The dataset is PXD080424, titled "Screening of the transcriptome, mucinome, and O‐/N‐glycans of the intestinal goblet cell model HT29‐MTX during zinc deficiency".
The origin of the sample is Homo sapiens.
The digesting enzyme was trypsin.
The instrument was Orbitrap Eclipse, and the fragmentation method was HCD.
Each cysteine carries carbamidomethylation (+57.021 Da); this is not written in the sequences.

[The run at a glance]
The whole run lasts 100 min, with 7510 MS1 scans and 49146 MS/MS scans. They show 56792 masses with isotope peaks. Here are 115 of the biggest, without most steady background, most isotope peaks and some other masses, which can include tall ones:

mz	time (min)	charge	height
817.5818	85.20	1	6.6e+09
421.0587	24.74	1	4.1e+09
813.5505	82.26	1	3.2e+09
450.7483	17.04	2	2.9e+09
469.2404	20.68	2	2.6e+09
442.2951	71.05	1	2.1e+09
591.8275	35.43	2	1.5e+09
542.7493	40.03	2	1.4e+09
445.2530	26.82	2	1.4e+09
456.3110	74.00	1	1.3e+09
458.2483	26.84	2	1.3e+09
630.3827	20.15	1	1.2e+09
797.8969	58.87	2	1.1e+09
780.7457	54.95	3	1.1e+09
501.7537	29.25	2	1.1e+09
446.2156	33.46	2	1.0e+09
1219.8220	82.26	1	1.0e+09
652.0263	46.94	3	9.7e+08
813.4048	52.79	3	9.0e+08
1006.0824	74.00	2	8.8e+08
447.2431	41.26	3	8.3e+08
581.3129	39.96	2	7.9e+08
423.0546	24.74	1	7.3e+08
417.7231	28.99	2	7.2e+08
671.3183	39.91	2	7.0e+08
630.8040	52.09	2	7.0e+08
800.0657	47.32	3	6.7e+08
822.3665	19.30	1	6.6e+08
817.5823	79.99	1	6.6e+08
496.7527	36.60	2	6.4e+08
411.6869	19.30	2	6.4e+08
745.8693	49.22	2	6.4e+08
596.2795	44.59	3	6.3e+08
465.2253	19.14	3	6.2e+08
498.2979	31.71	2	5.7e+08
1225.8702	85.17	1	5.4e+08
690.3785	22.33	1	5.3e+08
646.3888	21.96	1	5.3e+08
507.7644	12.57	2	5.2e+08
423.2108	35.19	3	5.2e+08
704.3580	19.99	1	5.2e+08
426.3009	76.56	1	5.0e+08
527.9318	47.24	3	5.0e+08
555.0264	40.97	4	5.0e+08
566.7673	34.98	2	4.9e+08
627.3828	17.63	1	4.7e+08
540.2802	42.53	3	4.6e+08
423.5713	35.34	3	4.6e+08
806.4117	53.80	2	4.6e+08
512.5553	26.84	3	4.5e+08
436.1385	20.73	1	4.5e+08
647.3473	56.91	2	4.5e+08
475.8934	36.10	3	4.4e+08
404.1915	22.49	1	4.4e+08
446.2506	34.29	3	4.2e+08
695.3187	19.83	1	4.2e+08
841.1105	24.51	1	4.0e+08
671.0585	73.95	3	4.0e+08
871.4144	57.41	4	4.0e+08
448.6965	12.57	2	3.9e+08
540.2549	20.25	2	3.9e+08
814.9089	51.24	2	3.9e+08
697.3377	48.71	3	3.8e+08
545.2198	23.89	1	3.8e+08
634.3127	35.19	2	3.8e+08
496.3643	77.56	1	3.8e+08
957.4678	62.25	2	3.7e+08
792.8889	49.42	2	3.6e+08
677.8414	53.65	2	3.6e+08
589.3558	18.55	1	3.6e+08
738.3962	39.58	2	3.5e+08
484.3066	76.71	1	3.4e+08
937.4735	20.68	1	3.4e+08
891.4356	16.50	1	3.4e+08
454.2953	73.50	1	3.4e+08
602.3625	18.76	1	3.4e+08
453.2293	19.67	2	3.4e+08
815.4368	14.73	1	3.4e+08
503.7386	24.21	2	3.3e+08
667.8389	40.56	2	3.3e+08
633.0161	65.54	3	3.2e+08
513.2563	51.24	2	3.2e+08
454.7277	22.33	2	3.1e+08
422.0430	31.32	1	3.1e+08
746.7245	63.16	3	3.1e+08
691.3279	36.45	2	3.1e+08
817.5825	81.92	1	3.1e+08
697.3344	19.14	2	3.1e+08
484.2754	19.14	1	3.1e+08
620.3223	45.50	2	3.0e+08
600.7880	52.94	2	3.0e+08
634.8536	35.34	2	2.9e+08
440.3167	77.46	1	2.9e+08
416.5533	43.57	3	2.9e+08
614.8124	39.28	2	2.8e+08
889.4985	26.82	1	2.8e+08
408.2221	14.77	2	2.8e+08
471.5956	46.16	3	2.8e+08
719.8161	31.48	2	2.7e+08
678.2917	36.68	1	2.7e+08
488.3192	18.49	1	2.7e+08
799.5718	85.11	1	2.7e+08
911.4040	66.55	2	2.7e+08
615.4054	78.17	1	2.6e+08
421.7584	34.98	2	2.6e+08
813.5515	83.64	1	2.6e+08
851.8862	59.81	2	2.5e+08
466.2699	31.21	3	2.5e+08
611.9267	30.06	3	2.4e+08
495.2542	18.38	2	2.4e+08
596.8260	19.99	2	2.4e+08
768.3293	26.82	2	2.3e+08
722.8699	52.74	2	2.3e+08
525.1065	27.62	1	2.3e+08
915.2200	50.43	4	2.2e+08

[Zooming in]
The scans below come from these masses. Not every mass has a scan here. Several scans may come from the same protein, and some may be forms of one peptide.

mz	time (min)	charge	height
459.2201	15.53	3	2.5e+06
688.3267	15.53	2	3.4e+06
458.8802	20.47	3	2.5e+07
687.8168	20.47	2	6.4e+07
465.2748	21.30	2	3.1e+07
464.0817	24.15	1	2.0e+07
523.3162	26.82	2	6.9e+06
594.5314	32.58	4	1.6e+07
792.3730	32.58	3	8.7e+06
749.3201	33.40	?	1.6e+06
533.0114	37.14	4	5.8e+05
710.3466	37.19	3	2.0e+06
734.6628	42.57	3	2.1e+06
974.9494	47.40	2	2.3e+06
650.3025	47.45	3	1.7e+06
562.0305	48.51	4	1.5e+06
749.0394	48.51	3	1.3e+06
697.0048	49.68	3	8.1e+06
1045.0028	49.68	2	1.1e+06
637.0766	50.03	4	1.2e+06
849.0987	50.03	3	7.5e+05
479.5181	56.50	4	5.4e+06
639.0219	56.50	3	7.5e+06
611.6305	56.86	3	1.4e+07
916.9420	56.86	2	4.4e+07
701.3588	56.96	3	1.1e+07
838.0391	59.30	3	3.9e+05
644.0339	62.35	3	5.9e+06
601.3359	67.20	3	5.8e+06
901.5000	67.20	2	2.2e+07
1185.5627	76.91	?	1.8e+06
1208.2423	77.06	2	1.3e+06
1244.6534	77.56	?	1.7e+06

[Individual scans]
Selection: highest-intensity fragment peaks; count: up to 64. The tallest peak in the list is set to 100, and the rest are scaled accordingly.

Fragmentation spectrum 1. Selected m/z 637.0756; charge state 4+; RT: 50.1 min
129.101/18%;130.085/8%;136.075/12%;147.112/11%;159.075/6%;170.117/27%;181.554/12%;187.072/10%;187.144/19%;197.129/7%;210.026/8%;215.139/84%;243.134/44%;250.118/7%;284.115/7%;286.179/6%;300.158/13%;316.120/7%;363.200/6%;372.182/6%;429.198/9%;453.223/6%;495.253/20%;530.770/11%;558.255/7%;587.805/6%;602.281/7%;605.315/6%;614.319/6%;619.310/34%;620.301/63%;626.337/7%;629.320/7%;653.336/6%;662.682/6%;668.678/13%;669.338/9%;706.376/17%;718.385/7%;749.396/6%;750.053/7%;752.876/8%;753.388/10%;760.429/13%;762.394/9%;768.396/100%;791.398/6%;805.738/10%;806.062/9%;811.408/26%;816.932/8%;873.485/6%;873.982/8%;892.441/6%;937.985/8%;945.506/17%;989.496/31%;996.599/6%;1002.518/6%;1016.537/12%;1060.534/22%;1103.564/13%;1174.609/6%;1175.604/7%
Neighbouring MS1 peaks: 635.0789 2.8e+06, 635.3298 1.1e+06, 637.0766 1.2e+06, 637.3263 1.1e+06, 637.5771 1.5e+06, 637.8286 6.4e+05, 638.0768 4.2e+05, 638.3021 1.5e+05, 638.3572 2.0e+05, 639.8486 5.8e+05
Sequence: LEGELEELKAQMASAGQGKEEAVK
Estimated probability: 99%
Matched peaks:
- y1-NH3, 130.085
- y1, 147.112
- AS internal, 159.075
- EG internal, 187.072
- a2, 215.139
- b2, 243.134
- b3, 300.158
- b4, 429.198
- y12^2, 587.805
- y13^2, 653.336
- y19^3, 668.678
- y20^3, 706.376
- y21^3, 749.396
- y15^2, 752.876
- y7, 760.429
- y22^3, 768.396
- y23^3, 811.408
- y16^2, 816.932
- y17^2, 873.485
- y17^2 isotope, 873.982
- y18^2, 937.985
- y9, 945.506
- y19^2, 1002.518
- y10, 1016.537
- y11, 1103.564
- y12, 1174.609
- y12 isotope, 1175.604

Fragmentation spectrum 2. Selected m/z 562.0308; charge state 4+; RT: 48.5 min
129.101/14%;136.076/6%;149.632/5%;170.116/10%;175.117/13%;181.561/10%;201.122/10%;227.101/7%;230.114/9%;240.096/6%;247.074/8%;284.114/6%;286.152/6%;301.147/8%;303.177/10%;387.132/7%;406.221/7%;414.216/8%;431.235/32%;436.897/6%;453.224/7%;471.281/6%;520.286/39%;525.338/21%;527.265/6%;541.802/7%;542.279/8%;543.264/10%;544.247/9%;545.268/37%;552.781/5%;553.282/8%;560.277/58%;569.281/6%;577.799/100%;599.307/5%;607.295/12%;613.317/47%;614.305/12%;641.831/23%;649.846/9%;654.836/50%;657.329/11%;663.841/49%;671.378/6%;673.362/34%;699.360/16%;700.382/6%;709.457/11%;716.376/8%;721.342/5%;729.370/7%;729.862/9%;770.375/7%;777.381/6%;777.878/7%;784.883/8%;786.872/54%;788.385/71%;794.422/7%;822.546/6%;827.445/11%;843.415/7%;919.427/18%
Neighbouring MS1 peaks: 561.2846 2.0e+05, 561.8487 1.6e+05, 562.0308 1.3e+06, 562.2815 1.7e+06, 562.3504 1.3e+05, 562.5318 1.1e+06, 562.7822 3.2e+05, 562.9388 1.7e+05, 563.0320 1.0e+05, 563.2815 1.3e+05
Sequence: RRLQQELDDATMDLEQQR
Estimated probability: 99%
Matched peaks:
- y1, 175.117
- MD internal, 247.074
- y2-NH3, 286.152
- y2, 303.177
- y3, 431.235
- b8^2, 520.286
- y4, 560.277
- b9-NH3^2, 569.281
- b9^2, 577.799
- b10^2, 613.317
- b11-H2O^2, 654.836
- b11^2, 663.841
- y5, 673.362
- y6-H2O, 770.375
- b13^2, 786.872
- y6, 788.385
- b6-NH3, 794.422
- b14^2, 843.415
- y7, 919.427

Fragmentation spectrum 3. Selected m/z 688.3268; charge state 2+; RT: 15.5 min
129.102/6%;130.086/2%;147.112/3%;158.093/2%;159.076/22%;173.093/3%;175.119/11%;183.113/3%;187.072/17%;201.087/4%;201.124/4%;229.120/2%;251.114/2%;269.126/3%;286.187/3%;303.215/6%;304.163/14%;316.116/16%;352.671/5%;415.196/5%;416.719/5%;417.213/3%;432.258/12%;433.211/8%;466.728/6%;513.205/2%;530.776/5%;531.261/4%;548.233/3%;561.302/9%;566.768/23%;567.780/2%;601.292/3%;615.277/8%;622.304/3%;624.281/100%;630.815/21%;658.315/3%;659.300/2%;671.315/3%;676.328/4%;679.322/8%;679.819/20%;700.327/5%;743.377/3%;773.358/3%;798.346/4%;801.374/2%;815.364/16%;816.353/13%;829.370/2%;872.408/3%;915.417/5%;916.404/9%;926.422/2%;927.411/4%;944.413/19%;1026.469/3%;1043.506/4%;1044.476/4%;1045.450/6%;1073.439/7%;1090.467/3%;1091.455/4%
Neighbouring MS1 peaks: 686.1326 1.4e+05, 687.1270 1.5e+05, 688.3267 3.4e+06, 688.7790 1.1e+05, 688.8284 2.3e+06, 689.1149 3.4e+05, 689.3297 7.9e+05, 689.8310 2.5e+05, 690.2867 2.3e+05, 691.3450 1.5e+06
Sequence: DAEVERDEERK
Estimated probability: 99%
Matched peaks:
- y1-H2O, 129.102
- y1-NH3, 130.086
- y1, 147.112
- a2, 159.076
- AE-CO internal, 173.093
- b2, 187.072
- AE internal, 201.087
- EV-CO internal, 201.124
- EV internal, 229.120
- y2-NH3, 286.187
- y2, 303.215
- b3, 316.116
- EER internal, 415.196
- y6^2, 416.719
- y3, 432.258
- y8^2, 530.776
- y4, 561.302
- b10^2, 615.277
- y10-NH3^2, 622.304
- y10^2, 630.815
- y5-H2O, 658.315
- y5-NH3, 659.300
- y5, 676.328
- prec-H2O^2, 679.322
- prec-NH3^2, 679.819
- b6, 700.327
- b7, 815.364
- a8, 916.404
- b8, 944.413
- y8-NH3, 1043.506
- a9, 1045.450
- b9, 1073.439

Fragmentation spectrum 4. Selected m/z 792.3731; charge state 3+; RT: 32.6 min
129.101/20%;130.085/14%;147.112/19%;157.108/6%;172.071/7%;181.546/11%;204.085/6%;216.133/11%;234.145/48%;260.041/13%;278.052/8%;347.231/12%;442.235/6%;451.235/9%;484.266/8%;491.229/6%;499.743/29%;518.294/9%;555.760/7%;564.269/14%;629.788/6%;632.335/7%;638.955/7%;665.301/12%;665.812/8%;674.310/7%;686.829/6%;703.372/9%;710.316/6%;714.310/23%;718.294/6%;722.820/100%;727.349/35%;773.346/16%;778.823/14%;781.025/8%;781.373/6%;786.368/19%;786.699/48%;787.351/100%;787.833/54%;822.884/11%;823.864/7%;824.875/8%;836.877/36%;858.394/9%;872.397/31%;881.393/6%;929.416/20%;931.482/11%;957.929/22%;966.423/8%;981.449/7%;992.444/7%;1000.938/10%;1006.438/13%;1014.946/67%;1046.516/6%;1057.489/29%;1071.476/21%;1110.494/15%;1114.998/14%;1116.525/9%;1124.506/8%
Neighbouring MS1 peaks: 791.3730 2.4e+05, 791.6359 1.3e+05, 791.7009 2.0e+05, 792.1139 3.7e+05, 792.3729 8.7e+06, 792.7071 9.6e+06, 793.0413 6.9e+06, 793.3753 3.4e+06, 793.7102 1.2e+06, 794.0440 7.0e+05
Sequence: RQAQQDRDEMADEVANGNLSK
Estimated probability: 99%
Matched peaks:
- y1-H2O, 129.101
- y1-NH3, 130.085
- y1, 147.112
- NG internal, 172.071
- y2-H2O, 216.133
- y2, 234.145
- y3, 347.231
- b7^2, 442.235
- b4, 484.266
- b8-NH3^2, 491.229
- b8^2, 499.743
- y5, 518.294
- b9-NH3^2, 555.760
- b9^2, 564.269
- b10^2, 629.788
- y6, 632.335
- b11^2, 665.301
- y7, 703.372
- b6-NH3, 710.316
- b12-NH3^2, 714.310
- b12^2, 722.820
- b6, 727.349
- b13-NH3^2, 778.823
- prec-H2O^3, 786.368
- prec-NH3^3, 786.699
- b13^2, 787.351
- y15^2, 824.875
- b14^2, 836.877
- b15^2, 872.397
- b16^2, 929.416
- y9, 931.482
- b17^2, 957.929
- b8-NH3, 981.449
- b18-NH3^2, 1006.438
- b18^2, 1014.946
- y10, 1046.516
- b19^2, 1071.476
- b9-NH3, 1110.494
- b20^2, 1114.998

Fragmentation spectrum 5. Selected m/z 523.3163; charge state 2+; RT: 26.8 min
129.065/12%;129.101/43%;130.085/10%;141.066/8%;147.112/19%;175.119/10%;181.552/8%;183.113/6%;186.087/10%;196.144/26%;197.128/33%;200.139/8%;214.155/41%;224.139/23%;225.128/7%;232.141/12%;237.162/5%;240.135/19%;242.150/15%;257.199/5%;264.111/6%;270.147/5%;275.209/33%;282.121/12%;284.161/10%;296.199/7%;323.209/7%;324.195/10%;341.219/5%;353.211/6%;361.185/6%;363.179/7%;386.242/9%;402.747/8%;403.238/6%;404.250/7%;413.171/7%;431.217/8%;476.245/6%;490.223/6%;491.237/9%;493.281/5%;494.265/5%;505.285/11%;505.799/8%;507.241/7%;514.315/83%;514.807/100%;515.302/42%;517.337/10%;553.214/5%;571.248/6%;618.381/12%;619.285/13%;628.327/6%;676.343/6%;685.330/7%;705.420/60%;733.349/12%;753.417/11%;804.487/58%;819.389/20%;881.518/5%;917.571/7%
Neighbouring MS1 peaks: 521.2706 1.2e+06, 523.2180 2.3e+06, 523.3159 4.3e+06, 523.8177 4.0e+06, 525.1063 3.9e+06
Sequence: QLVSTLEKK
Estimated probability: 99%
Matched peaks:
- y1-H2O, 129.101
- y1-NH3, 130.085
- y1, 147.112
- a2, 214.155
- b2-H2O, 224.139
- b2, 242.150
- y2-H2O, 257.199
- y2, 275.209
- b3-H2O, 323.209
- b3-NH3, 324.195
- b3, 341.219
- y6^2, 353.211
- y3-H2O, 386.242
- y7^2, 402.747
- y3, 404.250
- STLE internal, 431.217
- prec-H2O^2, 514.315
- prec-NH3^2, 514.807
- y4, 517.337
- y5, 618.381
- y6, 705.420
- b7-H2O, 753.417
- y7, 804.487
- b8-H2O, 881.518
- y8, 917.571

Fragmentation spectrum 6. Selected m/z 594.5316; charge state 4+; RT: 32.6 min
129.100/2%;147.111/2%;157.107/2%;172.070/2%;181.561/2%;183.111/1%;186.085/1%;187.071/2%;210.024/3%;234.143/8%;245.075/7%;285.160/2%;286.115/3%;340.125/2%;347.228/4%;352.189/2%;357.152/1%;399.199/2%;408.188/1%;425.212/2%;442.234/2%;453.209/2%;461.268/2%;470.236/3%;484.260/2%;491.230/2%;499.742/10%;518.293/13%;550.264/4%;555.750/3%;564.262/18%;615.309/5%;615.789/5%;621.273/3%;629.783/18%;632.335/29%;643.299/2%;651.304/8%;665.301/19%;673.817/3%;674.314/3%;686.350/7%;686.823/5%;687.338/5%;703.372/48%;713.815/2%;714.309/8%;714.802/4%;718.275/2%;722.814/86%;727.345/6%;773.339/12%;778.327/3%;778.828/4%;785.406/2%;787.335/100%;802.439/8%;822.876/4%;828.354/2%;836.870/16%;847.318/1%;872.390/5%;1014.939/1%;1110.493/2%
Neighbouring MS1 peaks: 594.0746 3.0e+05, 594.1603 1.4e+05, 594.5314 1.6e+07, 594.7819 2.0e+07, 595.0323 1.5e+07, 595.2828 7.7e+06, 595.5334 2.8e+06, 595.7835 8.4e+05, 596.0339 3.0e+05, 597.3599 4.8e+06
Same neutral mass as scan 4, at another charge and at about the same time. Recurring here: that scan's b15^2, b18^2, y1, y2, y3, y5, y6 and y7.
Sequence: RQAQQDRDEMADEVANGNLSK
Estimated probability: 99%
Matched peaks:
- y1-H2O, 129.100
- y1, 147.111
- NG internal, 172.070
- AD internal, 187.071
- y2, 234.143
- DE internal, 245.075
- NGN internal, 286.115
- y3, 347.228
- y7^2, 352.189
- ANGN internal, 357.152
- NGNL internal, 399.199
- y4, 461.268
- b4, 484.260
- b8-NH3^2, 491.230
- b8^2, 499.742
- y5, 518.293
- b9-NH3^2, 555.750
- b9^2, 564.262
- y6-NH3, 615.309
- y12-H2O^2, 615.789
- b10-NH3^2, 621.273
- b10^2, 629.783
- y6, 632.335
- b11^2, 665.301
- y7-NH3, 686.350
- y7, 703.372
- b12-H2O^2, 713.815
- b12^2, 722.814
- b6, 727.345
- b13-H2O^2, 778.327
- b13-NH3^2, 778.828
- y8-NH3, 785.406
- b13^2, 787.335
- y8, 802.439
- b14-NH3^2, 828.354
- b14^2, 836.870
- b15^2, 872.390
- b18^2, 1014.939
- b9-NH3, 1110.493

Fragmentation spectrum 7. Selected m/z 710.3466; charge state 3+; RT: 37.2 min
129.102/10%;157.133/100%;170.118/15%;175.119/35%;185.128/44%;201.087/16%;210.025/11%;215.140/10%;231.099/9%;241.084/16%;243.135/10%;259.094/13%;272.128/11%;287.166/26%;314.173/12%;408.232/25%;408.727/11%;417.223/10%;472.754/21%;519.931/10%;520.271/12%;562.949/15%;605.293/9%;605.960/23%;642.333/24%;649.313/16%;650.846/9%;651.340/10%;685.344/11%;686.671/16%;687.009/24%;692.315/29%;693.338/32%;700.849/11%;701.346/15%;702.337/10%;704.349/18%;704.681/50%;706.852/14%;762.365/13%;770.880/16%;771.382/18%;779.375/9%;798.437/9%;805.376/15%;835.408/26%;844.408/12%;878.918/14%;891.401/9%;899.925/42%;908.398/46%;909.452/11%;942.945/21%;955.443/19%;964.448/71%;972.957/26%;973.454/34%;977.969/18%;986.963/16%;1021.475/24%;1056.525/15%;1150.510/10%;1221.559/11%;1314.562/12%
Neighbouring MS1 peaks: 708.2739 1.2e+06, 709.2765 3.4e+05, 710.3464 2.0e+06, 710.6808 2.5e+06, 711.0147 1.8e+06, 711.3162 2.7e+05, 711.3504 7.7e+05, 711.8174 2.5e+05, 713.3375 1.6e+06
Sequence: ALEEEQEAREELERQNR
Estimated probability: 99%
Matched peaks:
- a2, 157.133
- y1, 175.119
- b2, 185.128
- EA internal, 201.087
- LE-CO internal, 215.140
- EE-CO internal, 231.099
- EE-H2O internal, 241.084
- LE internal, 243.135
- EE internal, 259.094
- y4^2, 287.166
- b3, 314.173
- y6^2, 408.232
- y3, 417.223
- y7^2, 472.754
- y14^3, 605.960
- y10-NH3^2, 642.333
- y10^2, 650.846
- y5-NH3, 685.344
- y16^3, 686.671
- y16^3 isotope, 687.009
- prec-H2O^3, 704.349
- prec-NH3^3, 704.681
- y11-NH3^2, 706.852
- y12-NH3^2, 770.880
- y12-NH3^2 isotope, 771.382
- y12^2, 779.375
- y6-NH3, 798.437
- y13-NH3^2, 835.408
- y14-NH3^2, 899.925
- y15-NH3^2, 964.448
- y15^2, 972.957
- y15^2 isotope, 973.454
- b16^2, 977.969
- y8-NH3, 1056.525
- b11, 1314.562

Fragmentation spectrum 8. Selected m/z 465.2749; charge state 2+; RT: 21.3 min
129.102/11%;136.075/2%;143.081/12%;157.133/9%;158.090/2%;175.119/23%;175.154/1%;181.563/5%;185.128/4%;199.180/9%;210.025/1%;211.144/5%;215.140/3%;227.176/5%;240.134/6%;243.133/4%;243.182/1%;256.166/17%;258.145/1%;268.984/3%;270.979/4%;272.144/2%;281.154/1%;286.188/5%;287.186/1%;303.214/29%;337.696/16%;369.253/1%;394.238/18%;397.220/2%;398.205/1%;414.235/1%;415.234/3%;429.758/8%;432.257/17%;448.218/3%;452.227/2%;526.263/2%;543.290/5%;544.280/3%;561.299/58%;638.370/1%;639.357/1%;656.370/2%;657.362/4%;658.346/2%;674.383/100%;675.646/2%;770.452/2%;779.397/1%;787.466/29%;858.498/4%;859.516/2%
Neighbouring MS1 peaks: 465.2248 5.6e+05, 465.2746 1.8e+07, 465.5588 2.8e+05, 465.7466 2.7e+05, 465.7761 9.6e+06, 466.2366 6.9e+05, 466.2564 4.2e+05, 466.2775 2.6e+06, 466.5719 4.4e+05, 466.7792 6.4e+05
Sequence: AAILEEKR
Estimated probability: 99%
Matched peaks:
- b2, 143.081
- AI-CO internal, 157.133
- y1-NH3, 158.090
- y1, 175.119
- AI internal, 185.128
- IL-CO internal, 199.180
- LE-CO internal, 215.140
- IL internal, 227.176
- EK-H2O internal, 240.134
- LE internal, 243.133
- b3, 256.166
- EK internal, 258.145
- y4-H2O^2, 272.144
- y4^2, 281.154
- y2-NH3, 286.188
- y2, 303.214
- y5^2, 337.696
- b4, 369.253
- y6^2, 394.238
- y3-NH3, 415.234
- y7^2, 429.758
- y3, 432.257
- y4-H2O, 543.290
- y4-NH3, 544.280
- y4, 561.299
- y5-H2O, 656.370
- y5-NH3, 657.362
- y5, 674.383
- y6-NH3, 770.452
- y6, 787.466
- y7, 858.498

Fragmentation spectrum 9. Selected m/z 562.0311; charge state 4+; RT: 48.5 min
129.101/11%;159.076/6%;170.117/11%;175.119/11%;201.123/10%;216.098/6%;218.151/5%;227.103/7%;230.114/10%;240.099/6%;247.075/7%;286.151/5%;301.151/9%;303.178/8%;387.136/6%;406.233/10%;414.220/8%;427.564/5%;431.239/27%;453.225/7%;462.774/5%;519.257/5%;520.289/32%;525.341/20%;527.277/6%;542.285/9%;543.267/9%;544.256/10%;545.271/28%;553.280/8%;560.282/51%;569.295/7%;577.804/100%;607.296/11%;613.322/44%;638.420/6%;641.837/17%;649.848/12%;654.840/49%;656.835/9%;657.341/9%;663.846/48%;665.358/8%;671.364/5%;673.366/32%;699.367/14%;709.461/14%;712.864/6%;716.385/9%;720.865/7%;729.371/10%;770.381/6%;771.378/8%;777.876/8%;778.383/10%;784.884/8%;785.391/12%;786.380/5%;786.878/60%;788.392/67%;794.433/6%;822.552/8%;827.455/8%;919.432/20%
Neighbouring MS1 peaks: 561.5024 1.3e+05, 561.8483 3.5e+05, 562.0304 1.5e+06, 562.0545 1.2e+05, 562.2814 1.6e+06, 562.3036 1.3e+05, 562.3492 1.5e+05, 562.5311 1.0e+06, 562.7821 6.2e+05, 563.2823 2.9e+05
Same precursor as scan 2 and at about the same time. The peaks in common include scan 2's b13^2, y1, y2, y3, y4, y5, y6 and y7.
Sequence: RRLQQELDDATMDLEQQR
Estimated probability: 99%
Matched peaks:
- y1, 175.119
- MD internal, 247.075
- y2-NH3, 286.151
- y2, 303.178
- b6^2, 406.233
- y3, 431.239
- b7^2, 462.774
- b8^2, 520.289
- y4, 560.282
- b9-NH3^2, 569.295
- b9^2, 577.804
- b10^2, 613.322
- b11-H2O^2, 654.840
- b11^2, 663.846
- y5, 673.366
- b12^2, 729.371
- y6-H2O, 770.381
- y6-NH3, 771.378
- b13-H2O^2, 777.876
- b13-H2O^2 isotope, 778.383
- b13^2, 786.878
- y6, 788.392
- b6-NH3, 794.433
- y7, 919.432

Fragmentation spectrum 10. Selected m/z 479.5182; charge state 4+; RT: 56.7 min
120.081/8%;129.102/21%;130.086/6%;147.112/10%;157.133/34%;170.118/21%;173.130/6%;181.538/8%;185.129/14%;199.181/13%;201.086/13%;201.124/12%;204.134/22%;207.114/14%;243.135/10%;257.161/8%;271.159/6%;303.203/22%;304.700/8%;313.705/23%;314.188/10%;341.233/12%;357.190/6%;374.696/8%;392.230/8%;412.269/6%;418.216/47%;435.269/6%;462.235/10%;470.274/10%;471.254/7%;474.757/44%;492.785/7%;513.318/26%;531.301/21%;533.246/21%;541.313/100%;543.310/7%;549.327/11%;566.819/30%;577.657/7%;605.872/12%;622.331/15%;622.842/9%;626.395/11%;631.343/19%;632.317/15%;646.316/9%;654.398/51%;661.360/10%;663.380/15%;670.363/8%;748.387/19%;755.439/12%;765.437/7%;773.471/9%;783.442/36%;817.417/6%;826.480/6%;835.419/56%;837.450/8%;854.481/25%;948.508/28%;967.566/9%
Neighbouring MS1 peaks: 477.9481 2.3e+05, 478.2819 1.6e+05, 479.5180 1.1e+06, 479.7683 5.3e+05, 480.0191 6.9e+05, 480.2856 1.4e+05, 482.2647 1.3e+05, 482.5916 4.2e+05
Sequence: ALRAELEALLSSKDDVGK
Estimated probability: 99%
Matched peaks:
- y1-H2O, 129.102
- y1-NH3, 130.086
- y1, 147.112
- a2, 157.133
- LS-CO internal, 173.130
- b2, 185.129
- AE internal, 201.086
- LS internal, 201.124
- y2, 204.134
- EL internal, 243.135
- b5^2, 271.159
- y3, 303.203
- b3, 341.233
- RAE internal, 357.190
- y7^2, 374.696
- b7^2, 392.230
- b4, 412.269
- y8^2, 418.216
- LRAE internal, 470.274
- y9^2, 474.757
- a5, 513.318
- y10^2, 531.301
- b5, 541.313
- y11^2, 566.819
- y16^3, 577.657
- y12-H2O^2, 622.331
- y12^2, 631.343
- b6, 654.398
- y6, 661.360
- y7, 748.387
- b7-H2O, 765.437
- b7, 783.442
- y8-H2O, 817.417
- a8, 826.480
- y8, 835.419
- b8-NH3, 837.450
- b8, 854.481
- y9, 948.508
- b9, 967.566

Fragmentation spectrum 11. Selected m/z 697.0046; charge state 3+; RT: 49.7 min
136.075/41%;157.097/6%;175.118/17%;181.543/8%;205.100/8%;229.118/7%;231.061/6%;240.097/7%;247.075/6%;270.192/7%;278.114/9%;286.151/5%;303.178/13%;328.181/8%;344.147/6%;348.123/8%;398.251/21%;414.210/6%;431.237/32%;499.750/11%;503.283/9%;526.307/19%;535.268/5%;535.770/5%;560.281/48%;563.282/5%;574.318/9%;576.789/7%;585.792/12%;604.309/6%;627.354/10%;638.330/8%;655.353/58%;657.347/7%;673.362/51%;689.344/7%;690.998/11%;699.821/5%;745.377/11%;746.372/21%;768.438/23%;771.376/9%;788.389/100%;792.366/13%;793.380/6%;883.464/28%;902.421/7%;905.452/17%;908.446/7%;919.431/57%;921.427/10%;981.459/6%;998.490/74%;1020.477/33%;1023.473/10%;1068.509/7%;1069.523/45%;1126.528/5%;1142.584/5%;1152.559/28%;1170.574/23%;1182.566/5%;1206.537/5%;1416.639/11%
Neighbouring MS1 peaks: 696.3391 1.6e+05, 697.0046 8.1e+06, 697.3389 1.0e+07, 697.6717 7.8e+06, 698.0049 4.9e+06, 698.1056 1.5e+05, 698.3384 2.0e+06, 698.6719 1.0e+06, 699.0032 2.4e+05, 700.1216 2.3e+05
Against scan 2, the neutral mass is about 156.10 Da lighter. The peaks in common include scan 2's y1, y2, y3, y4, y5, y6 and y7. Moved by the same mass, divided by the ion's charge: that scan's b9^2 to 499.750 (b8^2 here), b10^2 to 535.268 (b9^2 here), b11^2 to 585.792 (b10^2 here).
Sequence: RLQQELDDATMDLEQQR
Estimated probability: 99%
Matched peaks:
- y1, 175.118
- LD internal, 229.118
- DD internal, 231.061
- MD internal, 247.075
- b2, 270.192
- y2-NH3, 286.151
- y2, 303.178
- b5^2, 328.181
- LDD internal, 344.147
- TMD internal, 348.123
- b3, 398.251
- y3-NH3, 414.210
- y3, 431.237
- b8^2, 499.750
- b4, 526.307
- b9^2, 535.268
- b9^2 isotope, 535.770
- y4, 560.281
- b10-H2O^2, 576.789
- b10^2, 585.792
- a5, 627.354
- b5-NH3, 638.330
- b5, 655.353
- y5, 673.362
- prec-H2O^3, 690.998
- b12-H2O^2, 699.821
- b6, 768.438
- y6, 788.389
- b7, 883.464
- y7, 919.431
- b8-NH3, 981.459
- b8, 998.490
- y8, 1020.477
- b9, 1069.523
- a10, 1142.584
- b10-H2O, 1152.559
- b10, 1170.574
- y10, 1206.537
- b12, 1416.639

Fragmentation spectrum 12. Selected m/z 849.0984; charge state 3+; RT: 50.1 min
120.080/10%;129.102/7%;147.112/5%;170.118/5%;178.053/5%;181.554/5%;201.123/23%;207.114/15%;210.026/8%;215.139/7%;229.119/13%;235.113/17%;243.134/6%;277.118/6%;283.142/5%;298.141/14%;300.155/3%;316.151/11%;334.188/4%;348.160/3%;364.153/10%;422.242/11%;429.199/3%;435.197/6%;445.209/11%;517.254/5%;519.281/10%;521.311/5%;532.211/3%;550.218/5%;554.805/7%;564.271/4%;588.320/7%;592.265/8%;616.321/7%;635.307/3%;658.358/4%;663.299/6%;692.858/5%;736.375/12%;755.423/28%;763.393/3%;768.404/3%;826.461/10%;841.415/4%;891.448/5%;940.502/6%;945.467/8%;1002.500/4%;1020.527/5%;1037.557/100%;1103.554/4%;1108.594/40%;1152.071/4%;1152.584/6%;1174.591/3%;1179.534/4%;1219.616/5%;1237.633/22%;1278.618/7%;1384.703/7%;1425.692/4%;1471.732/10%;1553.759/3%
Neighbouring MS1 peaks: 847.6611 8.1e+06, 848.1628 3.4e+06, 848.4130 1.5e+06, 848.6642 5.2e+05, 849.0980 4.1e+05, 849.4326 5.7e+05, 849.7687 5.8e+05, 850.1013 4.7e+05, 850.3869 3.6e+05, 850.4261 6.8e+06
The same neutral mass as scan 1, at another charge and at about the same time. The peaks in common include scan 1's b2, b3, b4, y1, y11, y12 and y19^2.
Sequence: LEGELEELKAQMASAGQGKEEAVK
Estimated probability: 90%
Matched peaks:
- y1-H2O, 129.102
- y1, 147.112
- a2, 215.139
- b2, 243.134
- b3, 300.155
- b4, 429.199
- y19^2, 1002.500
- y11, 1103.554
- y22^2, 1152.071
- y12, 1174.591
- b13-NH3, 1425.692

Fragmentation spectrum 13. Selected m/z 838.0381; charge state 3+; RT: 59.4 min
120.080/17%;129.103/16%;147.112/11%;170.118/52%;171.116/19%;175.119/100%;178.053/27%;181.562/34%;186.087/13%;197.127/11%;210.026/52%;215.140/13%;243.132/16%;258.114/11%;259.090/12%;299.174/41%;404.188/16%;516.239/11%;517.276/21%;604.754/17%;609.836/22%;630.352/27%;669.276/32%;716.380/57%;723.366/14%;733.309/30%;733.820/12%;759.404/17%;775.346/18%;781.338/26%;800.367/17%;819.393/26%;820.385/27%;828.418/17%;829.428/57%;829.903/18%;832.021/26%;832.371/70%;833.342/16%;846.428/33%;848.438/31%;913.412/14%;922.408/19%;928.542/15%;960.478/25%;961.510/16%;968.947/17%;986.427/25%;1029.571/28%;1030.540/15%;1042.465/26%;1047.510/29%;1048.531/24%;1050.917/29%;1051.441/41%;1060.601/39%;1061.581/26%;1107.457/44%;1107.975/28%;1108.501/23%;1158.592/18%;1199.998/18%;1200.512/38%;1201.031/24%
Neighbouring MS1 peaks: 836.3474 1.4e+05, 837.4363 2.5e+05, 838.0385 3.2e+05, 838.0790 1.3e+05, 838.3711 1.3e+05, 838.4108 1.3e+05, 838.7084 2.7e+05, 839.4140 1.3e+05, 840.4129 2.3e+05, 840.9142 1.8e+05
Sequence: LGQLEEELEEEQSNSELLNDR with a calcium ion in place of two protons (+37.947 Da); the site is not settled
Estimated probability: 90%
Matched peaks:
- y1, 175.119
- b3, 299.174
- y3, 404.188
- y4, 517.276
- y5, 630.352
- y6, 759.404
- y19^3, 781.338
- y7-H2O, 828.418
- prec-H2O^3, 832.021
- prec-NH3^3, 832.371
- y7, 846.428
- y8, 960.478
- y16^2, 986.427
- y9, 1047.510
- y17^2, 1050.917
- y18^2, 1107.457
- y20^2, 1199.998

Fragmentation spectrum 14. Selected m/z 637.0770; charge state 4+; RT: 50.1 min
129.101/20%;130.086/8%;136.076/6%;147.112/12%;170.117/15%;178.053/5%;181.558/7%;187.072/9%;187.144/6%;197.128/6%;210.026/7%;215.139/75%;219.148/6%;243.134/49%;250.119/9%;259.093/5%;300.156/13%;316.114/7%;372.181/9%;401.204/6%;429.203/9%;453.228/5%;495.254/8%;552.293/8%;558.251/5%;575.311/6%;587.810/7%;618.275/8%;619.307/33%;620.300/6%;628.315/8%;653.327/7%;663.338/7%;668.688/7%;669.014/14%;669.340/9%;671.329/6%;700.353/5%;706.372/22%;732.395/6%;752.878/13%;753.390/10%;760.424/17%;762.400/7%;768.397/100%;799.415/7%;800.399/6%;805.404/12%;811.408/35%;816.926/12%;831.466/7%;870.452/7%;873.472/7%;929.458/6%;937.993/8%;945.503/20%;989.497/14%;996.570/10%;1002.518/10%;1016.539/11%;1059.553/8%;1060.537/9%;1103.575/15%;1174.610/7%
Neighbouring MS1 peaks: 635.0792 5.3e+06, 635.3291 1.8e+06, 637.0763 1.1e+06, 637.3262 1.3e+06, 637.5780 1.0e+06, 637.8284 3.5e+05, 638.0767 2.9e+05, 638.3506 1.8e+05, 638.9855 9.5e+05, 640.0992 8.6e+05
The same neutral mass as scan 12, at another charge and at about the same time. The peaks in common include scan 12's b2, b3, b4, y1, y11, y12 and y19^2.
Sequence: LEGELEELKAQMASAGQGKEEAVK
Estimated probability: 99%
Matched peaks:
- y1-H2O, 129.101
- y1-NH3, 130.086
- y1, 147.112
- EG internal, 187.072
- a2, 215.139
- b2, 243.134
- EE internal, 259.093
- b3, 300.156
- EGE internal, 316.114
- ELE internal, 372.181
- a4, 401.204
- b4, 429.203
- y11^2, 552.293
- y5, 575.311
- y12^2, 587.810
- y13^2, 653.327
- b6, 671.329
- y20^3, 706.372
- y15^2, 752.878
- y7, 760.424
- y22^3, 768.397
- b23^3, 800.399
- y23^3, 811.408
- y16^2, 816.926
- y17^2, 873.472
- y18^2, 937.993
- y9, 945.503
- y19^2, 1002.518
- y10, 1016.539
- y11, 1103.575
- y12, 1174.610

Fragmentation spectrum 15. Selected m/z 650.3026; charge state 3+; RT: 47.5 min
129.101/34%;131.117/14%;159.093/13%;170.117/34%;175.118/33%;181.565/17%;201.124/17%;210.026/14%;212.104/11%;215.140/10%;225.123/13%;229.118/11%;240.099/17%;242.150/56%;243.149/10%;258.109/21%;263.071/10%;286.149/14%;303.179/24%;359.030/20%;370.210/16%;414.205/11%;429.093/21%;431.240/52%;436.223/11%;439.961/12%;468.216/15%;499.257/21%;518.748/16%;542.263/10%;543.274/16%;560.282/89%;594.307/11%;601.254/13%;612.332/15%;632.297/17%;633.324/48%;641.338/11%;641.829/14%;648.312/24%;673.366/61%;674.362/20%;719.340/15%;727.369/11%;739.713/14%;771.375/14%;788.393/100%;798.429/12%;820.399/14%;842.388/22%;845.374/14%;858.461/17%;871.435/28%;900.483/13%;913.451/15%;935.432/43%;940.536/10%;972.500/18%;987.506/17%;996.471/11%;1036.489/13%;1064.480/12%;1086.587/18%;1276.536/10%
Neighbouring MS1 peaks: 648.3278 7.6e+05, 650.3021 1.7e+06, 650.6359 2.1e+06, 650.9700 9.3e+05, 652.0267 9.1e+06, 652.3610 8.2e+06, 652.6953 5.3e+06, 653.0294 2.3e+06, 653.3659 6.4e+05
Compared with scan 11, the neutral mass is about 140.11 Da lighter. Recurring here: that scan's y1, y2, y3, y4, y5 and y6. Shifted by that mass: that scan's b12 to 1276.536 (b11 here).
Sequence: LQQELDDATM[+15.9949]DLEQQR
Estimated probability: 99%
Matched peaks:
- y1, 175.118
- LD-CO internal, 201.124
- b2-NH3, 225.123
- LD internal, 229.118
- QE-H2O internal, 240.099
- b2, 242.150
- QE internal, 258.109
- M[+15.9949]D internal, 263.071
- y2-NH3, 286.149
- y2, 303.179
- b3, 370.210
- y3-NH3, 414.205
- y3, 431.240
- y7^2, 468.216
- b4, 499.257
- y8^2, 518.748
- y4-H2O, 542.263
- y4, 560.282
- b5, 612.332
- y5, 673.366
- b6, 727.369
- y6-NH3, 771.375
- y6, 788.393
- b7, 842.388
- y14-H2O^2, 845.374
- y7-CH4SO, 871.435
- y7, 935.432
- b9-H2O, 996.471
- y8, 1036.489
- b11, 1276.536

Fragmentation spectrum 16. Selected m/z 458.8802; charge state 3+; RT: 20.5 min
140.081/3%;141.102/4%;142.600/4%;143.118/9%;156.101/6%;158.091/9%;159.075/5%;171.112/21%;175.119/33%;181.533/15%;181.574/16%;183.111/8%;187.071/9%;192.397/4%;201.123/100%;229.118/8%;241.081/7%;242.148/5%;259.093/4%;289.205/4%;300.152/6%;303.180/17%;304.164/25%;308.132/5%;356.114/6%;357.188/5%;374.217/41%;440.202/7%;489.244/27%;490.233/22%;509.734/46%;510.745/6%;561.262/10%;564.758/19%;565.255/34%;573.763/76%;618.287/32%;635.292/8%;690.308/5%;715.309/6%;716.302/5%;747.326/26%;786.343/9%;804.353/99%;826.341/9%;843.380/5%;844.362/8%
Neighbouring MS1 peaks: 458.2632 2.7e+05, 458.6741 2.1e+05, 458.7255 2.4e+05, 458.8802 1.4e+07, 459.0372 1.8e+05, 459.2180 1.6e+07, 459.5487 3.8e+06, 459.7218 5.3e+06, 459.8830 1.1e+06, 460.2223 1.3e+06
Sequence: DLQGRDEAGEER
Estimated probability: 99%
Matched peaks:
- y1-NH3, 158.091
- y1, 175.119
- GE internal, 187.071
- a2, 201.123
- b2, 229.118
- EE internal, 259.093
- y2, 304.164
- y4, 490.233
- y9^2, 509.734
- y5, 561.262
- y10-H2O^2, 564.758
- y10-NH3^2, 565.255
- y10^2, 573.763
- y6, 690.308
Likely co-fragmented peptide: LGEEDAGAR, charge 2, m/z 459.22; its peaks: b2 171.112, y3 303.180, y4 374.217, y5 489.244, y6 618.287, y7 747.326, y8 804.353

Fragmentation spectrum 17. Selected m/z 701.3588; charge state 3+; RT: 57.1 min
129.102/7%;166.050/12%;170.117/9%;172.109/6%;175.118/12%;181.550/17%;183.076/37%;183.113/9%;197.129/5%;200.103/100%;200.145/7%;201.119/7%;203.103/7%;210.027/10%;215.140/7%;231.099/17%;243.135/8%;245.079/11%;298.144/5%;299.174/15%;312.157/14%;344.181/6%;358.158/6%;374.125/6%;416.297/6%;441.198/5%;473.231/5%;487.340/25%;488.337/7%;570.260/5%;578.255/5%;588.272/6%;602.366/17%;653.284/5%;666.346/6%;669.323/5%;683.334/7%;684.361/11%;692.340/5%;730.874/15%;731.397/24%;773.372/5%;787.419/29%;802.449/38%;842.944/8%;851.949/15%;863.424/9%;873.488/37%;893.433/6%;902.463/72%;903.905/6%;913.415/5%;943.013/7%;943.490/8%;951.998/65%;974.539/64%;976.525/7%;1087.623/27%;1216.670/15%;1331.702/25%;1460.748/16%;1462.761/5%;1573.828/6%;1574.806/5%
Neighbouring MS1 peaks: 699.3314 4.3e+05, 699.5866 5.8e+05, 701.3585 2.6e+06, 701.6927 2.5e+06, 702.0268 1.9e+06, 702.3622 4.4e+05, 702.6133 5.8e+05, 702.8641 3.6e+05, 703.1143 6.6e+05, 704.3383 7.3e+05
Sequence: AQVTELEDELTAAEDAKLR
Estimated probability: 99%
Matched peaks:
- a2, 172.109
- y1, 175.118
- b2-NH3, 183.076
- LT-H2O internal, 197.129
- b2, 200.103
- y3-NH3^2, 200.145
- TE-CO internal, 203.103
- LT internal, 215.140
- TE internal, 231.099
- EL internal, 243.135
- ED internal, 245.079
- b3, 299.174
- EDE internal, 374.125
- y3, 416.297
- TELE internal, 473.231
- y4, 487.340
- y5, 602.366
- y12^2, 666.346
- y13^2, 730.874
- y14^2, 787.419
- y7, 802.449
- y15-H2O^2, 842.944
- y15^2, 851.949
- y8, 873.488
- y16^2, 902.463
- y17-NH3^2, 943.490
- y17^2, 951.998
- y9, 974.539
- y10, 1087.623
- y11, 1216.670
- y12, 1331.702
- y13, 1460.748
- y14, 1573.828

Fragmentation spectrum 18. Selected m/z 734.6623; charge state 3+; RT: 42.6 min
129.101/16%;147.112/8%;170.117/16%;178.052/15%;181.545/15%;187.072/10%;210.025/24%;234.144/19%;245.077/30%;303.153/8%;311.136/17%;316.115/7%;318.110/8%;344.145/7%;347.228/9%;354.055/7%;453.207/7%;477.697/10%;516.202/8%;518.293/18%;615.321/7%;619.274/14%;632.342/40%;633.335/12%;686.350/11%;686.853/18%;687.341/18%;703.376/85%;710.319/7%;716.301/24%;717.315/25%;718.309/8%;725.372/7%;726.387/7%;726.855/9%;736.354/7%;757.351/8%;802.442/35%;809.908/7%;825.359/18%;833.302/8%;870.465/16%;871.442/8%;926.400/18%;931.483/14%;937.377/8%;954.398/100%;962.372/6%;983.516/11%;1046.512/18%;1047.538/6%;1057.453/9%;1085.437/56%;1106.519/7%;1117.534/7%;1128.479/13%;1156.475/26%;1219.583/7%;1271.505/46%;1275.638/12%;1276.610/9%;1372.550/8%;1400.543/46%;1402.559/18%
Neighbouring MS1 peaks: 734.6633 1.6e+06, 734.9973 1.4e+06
Against scan 6, the neutral mass is about 173.13 Da lighter. Shared peaks include scan 6's y1, y2, y3, y5, y6, y7 and y8. Shifted by that mass, divided by the ion's charge: that scan's b4 to 311.136 (b3 here), b9^2 to 477.697 (b8^2 here).
Sequence: [-17.0265]-QAQQDRDEMADEVANGNLSK
Estimated probability: 99%
Matched peaks:
- y1-H2O, 129.101
- y1, 147.112
- AD internal, 187.072
- y2, 234.144
- DE internal, 245.077
- b3, 311.136
- ADE internal, 316.115
- MAD internal, 318.110
- DEV internal, 344.145
- y3, 347.228
- b8^2, 477.697
- DRDE internal, 516.202
- y5, 518.293
- y6-NH3, 615.321
- y6, 632.342
- y7-NH3, 686.350
- y7, 703.376
- b6, 710.319
- y8, 802.442
- b7, 825.359
- a8, 926.400
- y9, 931.483
- b8-NH3, 937.377
- b8, 954.398
- y10, 1046.512
- b9, 1085.437
- y11, 1117.534
- a10, 1128.479
- b10, 1156.475
- b11, 1271.505
- a12, 1372.550
- b12, 1400.543

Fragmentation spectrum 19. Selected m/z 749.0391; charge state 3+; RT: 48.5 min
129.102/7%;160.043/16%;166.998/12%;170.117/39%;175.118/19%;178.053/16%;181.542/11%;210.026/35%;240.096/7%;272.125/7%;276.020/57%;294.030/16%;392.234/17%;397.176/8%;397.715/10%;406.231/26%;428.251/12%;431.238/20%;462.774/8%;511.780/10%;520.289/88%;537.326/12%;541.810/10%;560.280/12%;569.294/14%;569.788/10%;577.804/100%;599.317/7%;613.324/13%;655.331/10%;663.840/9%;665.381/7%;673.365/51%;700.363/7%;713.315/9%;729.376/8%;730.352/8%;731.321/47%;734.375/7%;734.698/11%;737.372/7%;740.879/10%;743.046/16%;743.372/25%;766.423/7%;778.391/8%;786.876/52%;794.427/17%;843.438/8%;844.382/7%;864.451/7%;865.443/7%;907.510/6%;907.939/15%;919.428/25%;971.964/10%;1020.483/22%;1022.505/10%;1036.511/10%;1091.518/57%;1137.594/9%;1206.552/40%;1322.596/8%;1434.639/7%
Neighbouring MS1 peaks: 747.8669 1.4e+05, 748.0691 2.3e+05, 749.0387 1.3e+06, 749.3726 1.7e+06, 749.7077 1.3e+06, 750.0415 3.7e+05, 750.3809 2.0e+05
The same neutral mass as scan 9, at another charge and at about the same time. The peaks in common include that scan's b10^2, b11^2, b13^2, y1, y3, y4, y5 and y7.
Sequence: RRLQQELDDATMDLEQQR
Estimated probability: 99%
Matched peaks:
- y1, 175.118
- y4-NH3^2, 272.125
- b6-NH3^2, 397.715
- b6^2, 406.231
- y3, 431.238
- b7^2, 462.774
- b8-NH3^2, 511.780
- b8^2, 520.289
- b4-NH3, 537.326
- y4, 560.280
- b9-NH3^2, 569.294
- b9^2, 577.804
- b10^2, 613.324
- b11-NH3^2, 655.331
- b11^2, 663.840
- b5-NH3, 665.381
- y5, 673.365
- prec-H2O^3, 743.046
- prec-NH3^3, 743.372
- b13^2, 786.876
- b6-NH3, 794.427
- b7-NH3, 907.510
- b15^2, 907.939
- y7, 919.428
- b16^2, 971.964
- y8, 1020.483
- y9, 1091.518
- y10, 1206.552
- y12, 1434.639

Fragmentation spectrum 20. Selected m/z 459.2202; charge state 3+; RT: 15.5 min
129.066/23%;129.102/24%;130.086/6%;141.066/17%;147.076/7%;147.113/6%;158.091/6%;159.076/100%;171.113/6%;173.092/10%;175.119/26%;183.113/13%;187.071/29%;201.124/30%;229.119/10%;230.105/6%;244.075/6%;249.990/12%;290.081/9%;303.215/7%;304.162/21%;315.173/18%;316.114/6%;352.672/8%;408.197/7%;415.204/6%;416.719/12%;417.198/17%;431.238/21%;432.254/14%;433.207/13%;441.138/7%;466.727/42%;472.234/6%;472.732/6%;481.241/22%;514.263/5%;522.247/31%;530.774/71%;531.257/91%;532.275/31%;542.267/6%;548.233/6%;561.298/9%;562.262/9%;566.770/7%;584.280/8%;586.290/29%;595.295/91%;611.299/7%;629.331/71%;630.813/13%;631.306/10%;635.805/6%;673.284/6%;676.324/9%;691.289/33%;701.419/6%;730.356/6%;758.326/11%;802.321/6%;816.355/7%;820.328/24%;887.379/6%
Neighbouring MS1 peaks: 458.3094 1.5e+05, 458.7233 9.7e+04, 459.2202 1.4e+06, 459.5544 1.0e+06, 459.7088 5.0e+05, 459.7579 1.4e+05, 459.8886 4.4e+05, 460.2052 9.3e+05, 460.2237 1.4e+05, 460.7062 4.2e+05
Same neutral mass as scan 3, at another charge and at about the same time. Shared peaks include that scan's y1, y2, y3, y4, y5, y6^2, y8^2 and y10^2.
Sequence: DAEVERDEERK
Estimated probability: 99%
Matched peaks:
- y1-H2O, 129.102
- y1-NH3, 130.086
- y1, 147.113
- a2, 159.076
- b2, 187.071
- y2, 303.215
- b3, 316.114
- y6^2, 416.719
- y3, 432.254
- y7-H2O^2, 472.234
- y7-H2O^2 isotope, 472.732
- y7^2, 481.241
- EVER internal, 514.263
- y8^2, 530.774
- y4, 561.298
- y9-H2O^2, 586.290
- y9^2, 595.295
- y10^2, 630.813
- y5, 676.324

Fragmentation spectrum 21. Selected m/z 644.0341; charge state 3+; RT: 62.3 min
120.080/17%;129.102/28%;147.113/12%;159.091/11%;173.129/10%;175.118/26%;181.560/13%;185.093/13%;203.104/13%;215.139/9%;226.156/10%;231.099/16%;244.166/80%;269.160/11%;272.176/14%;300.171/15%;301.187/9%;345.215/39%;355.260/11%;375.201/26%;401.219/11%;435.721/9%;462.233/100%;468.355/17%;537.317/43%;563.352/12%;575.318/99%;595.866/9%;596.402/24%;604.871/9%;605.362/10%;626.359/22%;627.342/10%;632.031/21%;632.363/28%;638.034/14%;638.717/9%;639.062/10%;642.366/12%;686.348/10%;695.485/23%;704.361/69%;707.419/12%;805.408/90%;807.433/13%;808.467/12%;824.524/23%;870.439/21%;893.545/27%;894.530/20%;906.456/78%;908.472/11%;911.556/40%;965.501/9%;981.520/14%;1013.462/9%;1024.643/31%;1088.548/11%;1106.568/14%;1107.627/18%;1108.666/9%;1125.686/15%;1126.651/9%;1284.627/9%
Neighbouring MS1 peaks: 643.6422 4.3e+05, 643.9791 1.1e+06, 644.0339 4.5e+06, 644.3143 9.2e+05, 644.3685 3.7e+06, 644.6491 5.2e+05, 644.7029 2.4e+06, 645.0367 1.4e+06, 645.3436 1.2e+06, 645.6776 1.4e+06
Sequence: KLLLQVESLTTELSAER
Estimated probability: 99%
Matched peaks:
- y1, 175.118
- TT-H2O internal, 185.093
- TT internal, 203.104
- LT internal, 215.139
- TE internal, 231.099
- y3, 375.201
- y4, 462.233
- b4, 468.355
- b10^2, 563.352
- y5, 575.318
- b11-H2O^2, 604.871
- b11-NH3^2, 605.362
- prec-H2O^3, 638.034
- y6-H2O, 686.348
- b6, 695.485
- y6, 704.361
- y7, 805.408
- b7, 824.524
- b8-H2O, 893.545
- b8-NH3, 894.530
- y8, 906.456
- b8, 911.556
- b9, 1024.643
- y10-H2O, 1088.548
- y10, 1106.568
- b10-NH3, 1108.666
- b10, 1125.686

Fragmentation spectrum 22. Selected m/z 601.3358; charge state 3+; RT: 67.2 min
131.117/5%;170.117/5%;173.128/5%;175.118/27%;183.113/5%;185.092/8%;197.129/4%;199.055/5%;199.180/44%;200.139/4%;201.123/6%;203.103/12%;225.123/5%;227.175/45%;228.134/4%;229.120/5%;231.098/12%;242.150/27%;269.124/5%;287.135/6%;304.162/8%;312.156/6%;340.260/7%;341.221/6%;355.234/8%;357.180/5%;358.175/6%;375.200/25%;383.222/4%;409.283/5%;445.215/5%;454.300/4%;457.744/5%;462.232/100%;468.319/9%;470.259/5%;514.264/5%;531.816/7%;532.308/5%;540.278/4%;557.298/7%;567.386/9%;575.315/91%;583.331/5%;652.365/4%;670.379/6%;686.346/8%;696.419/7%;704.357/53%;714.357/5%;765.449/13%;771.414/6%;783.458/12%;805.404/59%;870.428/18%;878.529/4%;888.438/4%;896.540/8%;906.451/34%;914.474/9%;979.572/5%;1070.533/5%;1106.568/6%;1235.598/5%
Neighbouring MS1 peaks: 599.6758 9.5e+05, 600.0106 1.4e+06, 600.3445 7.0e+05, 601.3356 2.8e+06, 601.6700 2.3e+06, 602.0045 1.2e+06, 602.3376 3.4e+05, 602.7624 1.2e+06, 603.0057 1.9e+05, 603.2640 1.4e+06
Against scan 21, this peptide measures about 128.09 Da lighter. Recurring here: that scan's y1, y3, y4, y5, y6, y7, y8 and y10. Shifted by that mass: scan 21's b4 to 340.260 (b3 here), b6 to 567.386 (b5 here), b7 to 696.419 (b6 here), b8 to 783.458 (b7 here), b9 to 896.540 (b8 here).
Sequence: LLLQVESLTTELSAER
Estimated probability: 99%
Matched peaks:
- SL-CO internal, 173.128
- y1, 175.118
- SL-H2O internal, 183.113
- TT-H2O internal, 185.092
- a2, 199.180
- QV-CO internal, 200.139
- SL internal, 201.123
- TT internal, 203.103
- b2, 227.175
- QV internal, 228.134
- VE internal, 229.120
- TE internal, 231.098
- LQ internal, 242.150
- y2-NH3, 287.135
- y2, 304.162
- b3, 340.260
- LQV internal, 341.221
- LLQ internal, 355.234
- y3-NH3, 358.175
- y3, 375.200
- y8-NH3^2, 445.215
- LLQV internal, 454.300
- y4, 462.232
- b4, 468.319
- LQVE internal, 470.259
- y5-H2O, 557.298
- b5, 567.386
- y5, 575.315
- y6-H2O, 686.346
- b6, 696.419
- y6, 704.357
- b7-H2O, 765.449
- b7, 783.458
- y7, 805.404
- b8-H2O, 878.529
- y8-H2O, 888.438
- b8, 896.540
- y8, 906.451
- b9-H2O, 979.572
- y10, 1106.568
- y11, 1235.598

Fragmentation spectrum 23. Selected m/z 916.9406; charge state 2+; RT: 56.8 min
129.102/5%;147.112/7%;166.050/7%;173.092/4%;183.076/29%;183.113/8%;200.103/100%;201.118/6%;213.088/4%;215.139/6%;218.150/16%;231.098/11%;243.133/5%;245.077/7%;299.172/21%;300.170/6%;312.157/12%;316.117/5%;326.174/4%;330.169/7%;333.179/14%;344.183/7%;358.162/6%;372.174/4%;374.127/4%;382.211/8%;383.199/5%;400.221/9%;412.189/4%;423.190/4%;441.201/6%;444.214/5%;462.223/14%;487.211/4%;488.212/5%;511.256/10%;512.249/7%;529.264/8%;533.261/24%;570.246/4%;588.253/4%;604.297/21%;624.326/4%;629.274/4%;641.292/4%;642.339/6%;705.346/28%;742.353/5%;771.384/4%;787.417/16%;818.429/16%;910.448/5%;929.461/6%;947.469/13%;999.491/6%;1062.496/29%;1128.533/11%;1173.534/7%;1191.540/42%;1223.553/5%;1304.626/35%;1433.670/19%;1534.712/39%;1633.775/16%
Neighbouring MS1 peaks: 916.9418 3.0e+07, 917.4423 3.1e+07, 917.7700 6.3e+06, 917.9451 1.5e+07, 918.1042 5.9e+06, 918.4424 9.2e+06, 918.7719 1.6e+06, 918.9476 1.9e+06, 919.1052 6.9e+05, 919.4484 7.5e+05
Compared with scan 17, the neutral mass is about 269.19 Da lighter. Shared peaks include scan 17's b2 and b3. Shifted by that mass: that scan's y3 to 147.112 (y1 here), y4 to 218.150 (y2 here), y5 to 333.179 (y3 here), y7 to 533.261 (y5 here), y8 to 604.297 (y6 here).
Sequence: AQVTELEDELTAAEDAK
Estimated probability: 99%
Matched peaks:
- y1-H2O, 129.102
- y1, 147.112
- TA internal, 173.092
- b2-NH3, 183.076
- b2, 200.103
- TE-H2O internal, 213.088
- LT internal, 215.139
- y2, 218.150
- TE internal, 231.098
- EL internal, 243.133
- ED internal, 245.077
- b3, 299.172
- VTE-H2O internal, 312.157
- AED internal, 316.117
- TEL-H2O internal, 326.174
- VTE internal, 330.169
- y3, 333.179
- TEL internal, 344.183
- LED internal, 358.162
- b4-H2O, 382.211
- b4-NH3, 383.199
- b4, 400.221
- y4-H2O, 444.214
- y4, 462.223
- b5-H2O, 511.256
- b5, 529.264
- y5, 533.261
- y6, 604.297
- b6-H2O, 624.326
- b6, 642.339
- y7, 705.346
- b7, 771.384
- y8, 818.429
- y9-H2O, 929.461
- y9, 947.469
- y10, 1062.496
- b10, 1128.533
- y11-H2O, 1173.534
- y11, 1191.540
- y12, 1304.626
- y13, 1433.670
- y14, 1534.712
- y15, 1633.775
Likely co-fragmented peptide: AYHEQLSVAEITNACFEPANQMVK, charge 3, m/z 917.44; its peaks: b5 629.274, b6 742.353, y7 787.417, b9 999.491, y10 1223.553

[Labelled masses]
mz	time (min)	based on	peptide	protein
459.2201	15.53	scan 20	DAEVERDEERK	MYH14
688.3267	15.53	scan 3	DAEVERDEERK	MYH14
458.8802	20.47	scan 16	DLQGRDEAGEER	MYH14
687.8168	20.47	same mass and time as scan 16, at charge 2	DLQGRDEAGEER	MYH14
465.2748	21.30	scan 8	AAILEEKR	MYH14
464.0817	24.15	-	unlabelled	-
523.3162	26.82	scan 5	QLVSTLEKK	MYH14
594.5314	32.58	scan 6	RQAQQDRDEMADEVANGNLSK	MYH14
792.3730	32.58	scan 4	RQAQQDRDEMADEVANGNLSK	MYH14
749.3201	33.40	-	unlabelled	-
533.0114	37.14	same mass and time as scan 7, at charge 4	ALEEEQEAREELERQNR	MYH14
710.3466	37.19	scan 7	ALEEEQEAREELERQNR	MYH14
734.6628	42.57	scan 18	[-17.0265]-QAQQDRDEMADEVANGNLSK	MYH14
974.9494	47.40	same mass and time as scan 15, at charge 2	LQQELDDATM[+15.9949]DLEQQR	MYH14
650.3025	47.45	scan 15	LQQELDDATM[+15.9949]DLEQQR	MYH14
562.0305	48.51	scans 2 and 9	RRLQQELDDATMDLEQQR	MYH14
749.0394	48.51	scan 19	RRLQQELDDATMDLEQQR	MYH14
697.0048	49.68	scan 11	RLQQELDDATMDLEQQR	MYH14
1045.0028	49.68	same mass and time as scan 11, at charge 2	RLQQELDDATMDLEQQR	MYH14
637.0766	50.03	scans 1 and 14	LEGELEELKAQMASAGQGKEEAVK	MYH14
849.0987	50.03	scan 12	LEGELEELKAQMASAGQGKEEAVK	MYH14
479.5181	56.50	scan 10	ALRAELEALLSSKDDVGK	MYH14
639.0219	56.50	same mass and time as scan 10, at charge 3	ALRAELEALLSSKDDVGK	MYH14
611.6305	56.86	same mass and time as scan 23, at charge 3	AQVTELEDELTAAEDAK	MYH14
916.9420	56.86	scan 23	AQVTELEDELTAAEDAK	MYH14
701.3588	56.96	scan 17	AQVTELEDELTAAEDAKLR	MYH14
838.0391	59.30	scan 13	LGQLEEELEEEQSNSELLNDR with a calcium ion in place of two protons (+37.947 Da); the site is not settled	MYH14
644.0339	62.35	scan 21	KLLLQVESLTTELSAER	MYH14
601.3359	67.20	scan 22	LLLQVESLTTELSAER	MYH14
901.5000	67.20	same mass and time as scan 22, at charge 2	LLLQVESLTTELSAER	MYH14
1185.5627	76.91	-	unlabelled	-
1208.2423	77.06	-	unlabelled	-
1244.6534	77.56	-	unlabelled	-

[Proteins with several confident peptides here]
- Scans 1, 2, 3, 4, 5, 6, 7, 8, 9, 10, 11, 12, 13, 14, 15, 16, 17, 18, 19, 20, 21, 22 and 23: 17 peptides of Myosin-14 (MYH14, Q7Z406). These scans cover residues 1440-1466, 1508-1542, 1563-1581, 1596-1607, 1617-1627, 1639-1662, 1721-1749, 1755-1775 and 1778-1794 of its 1995 residues.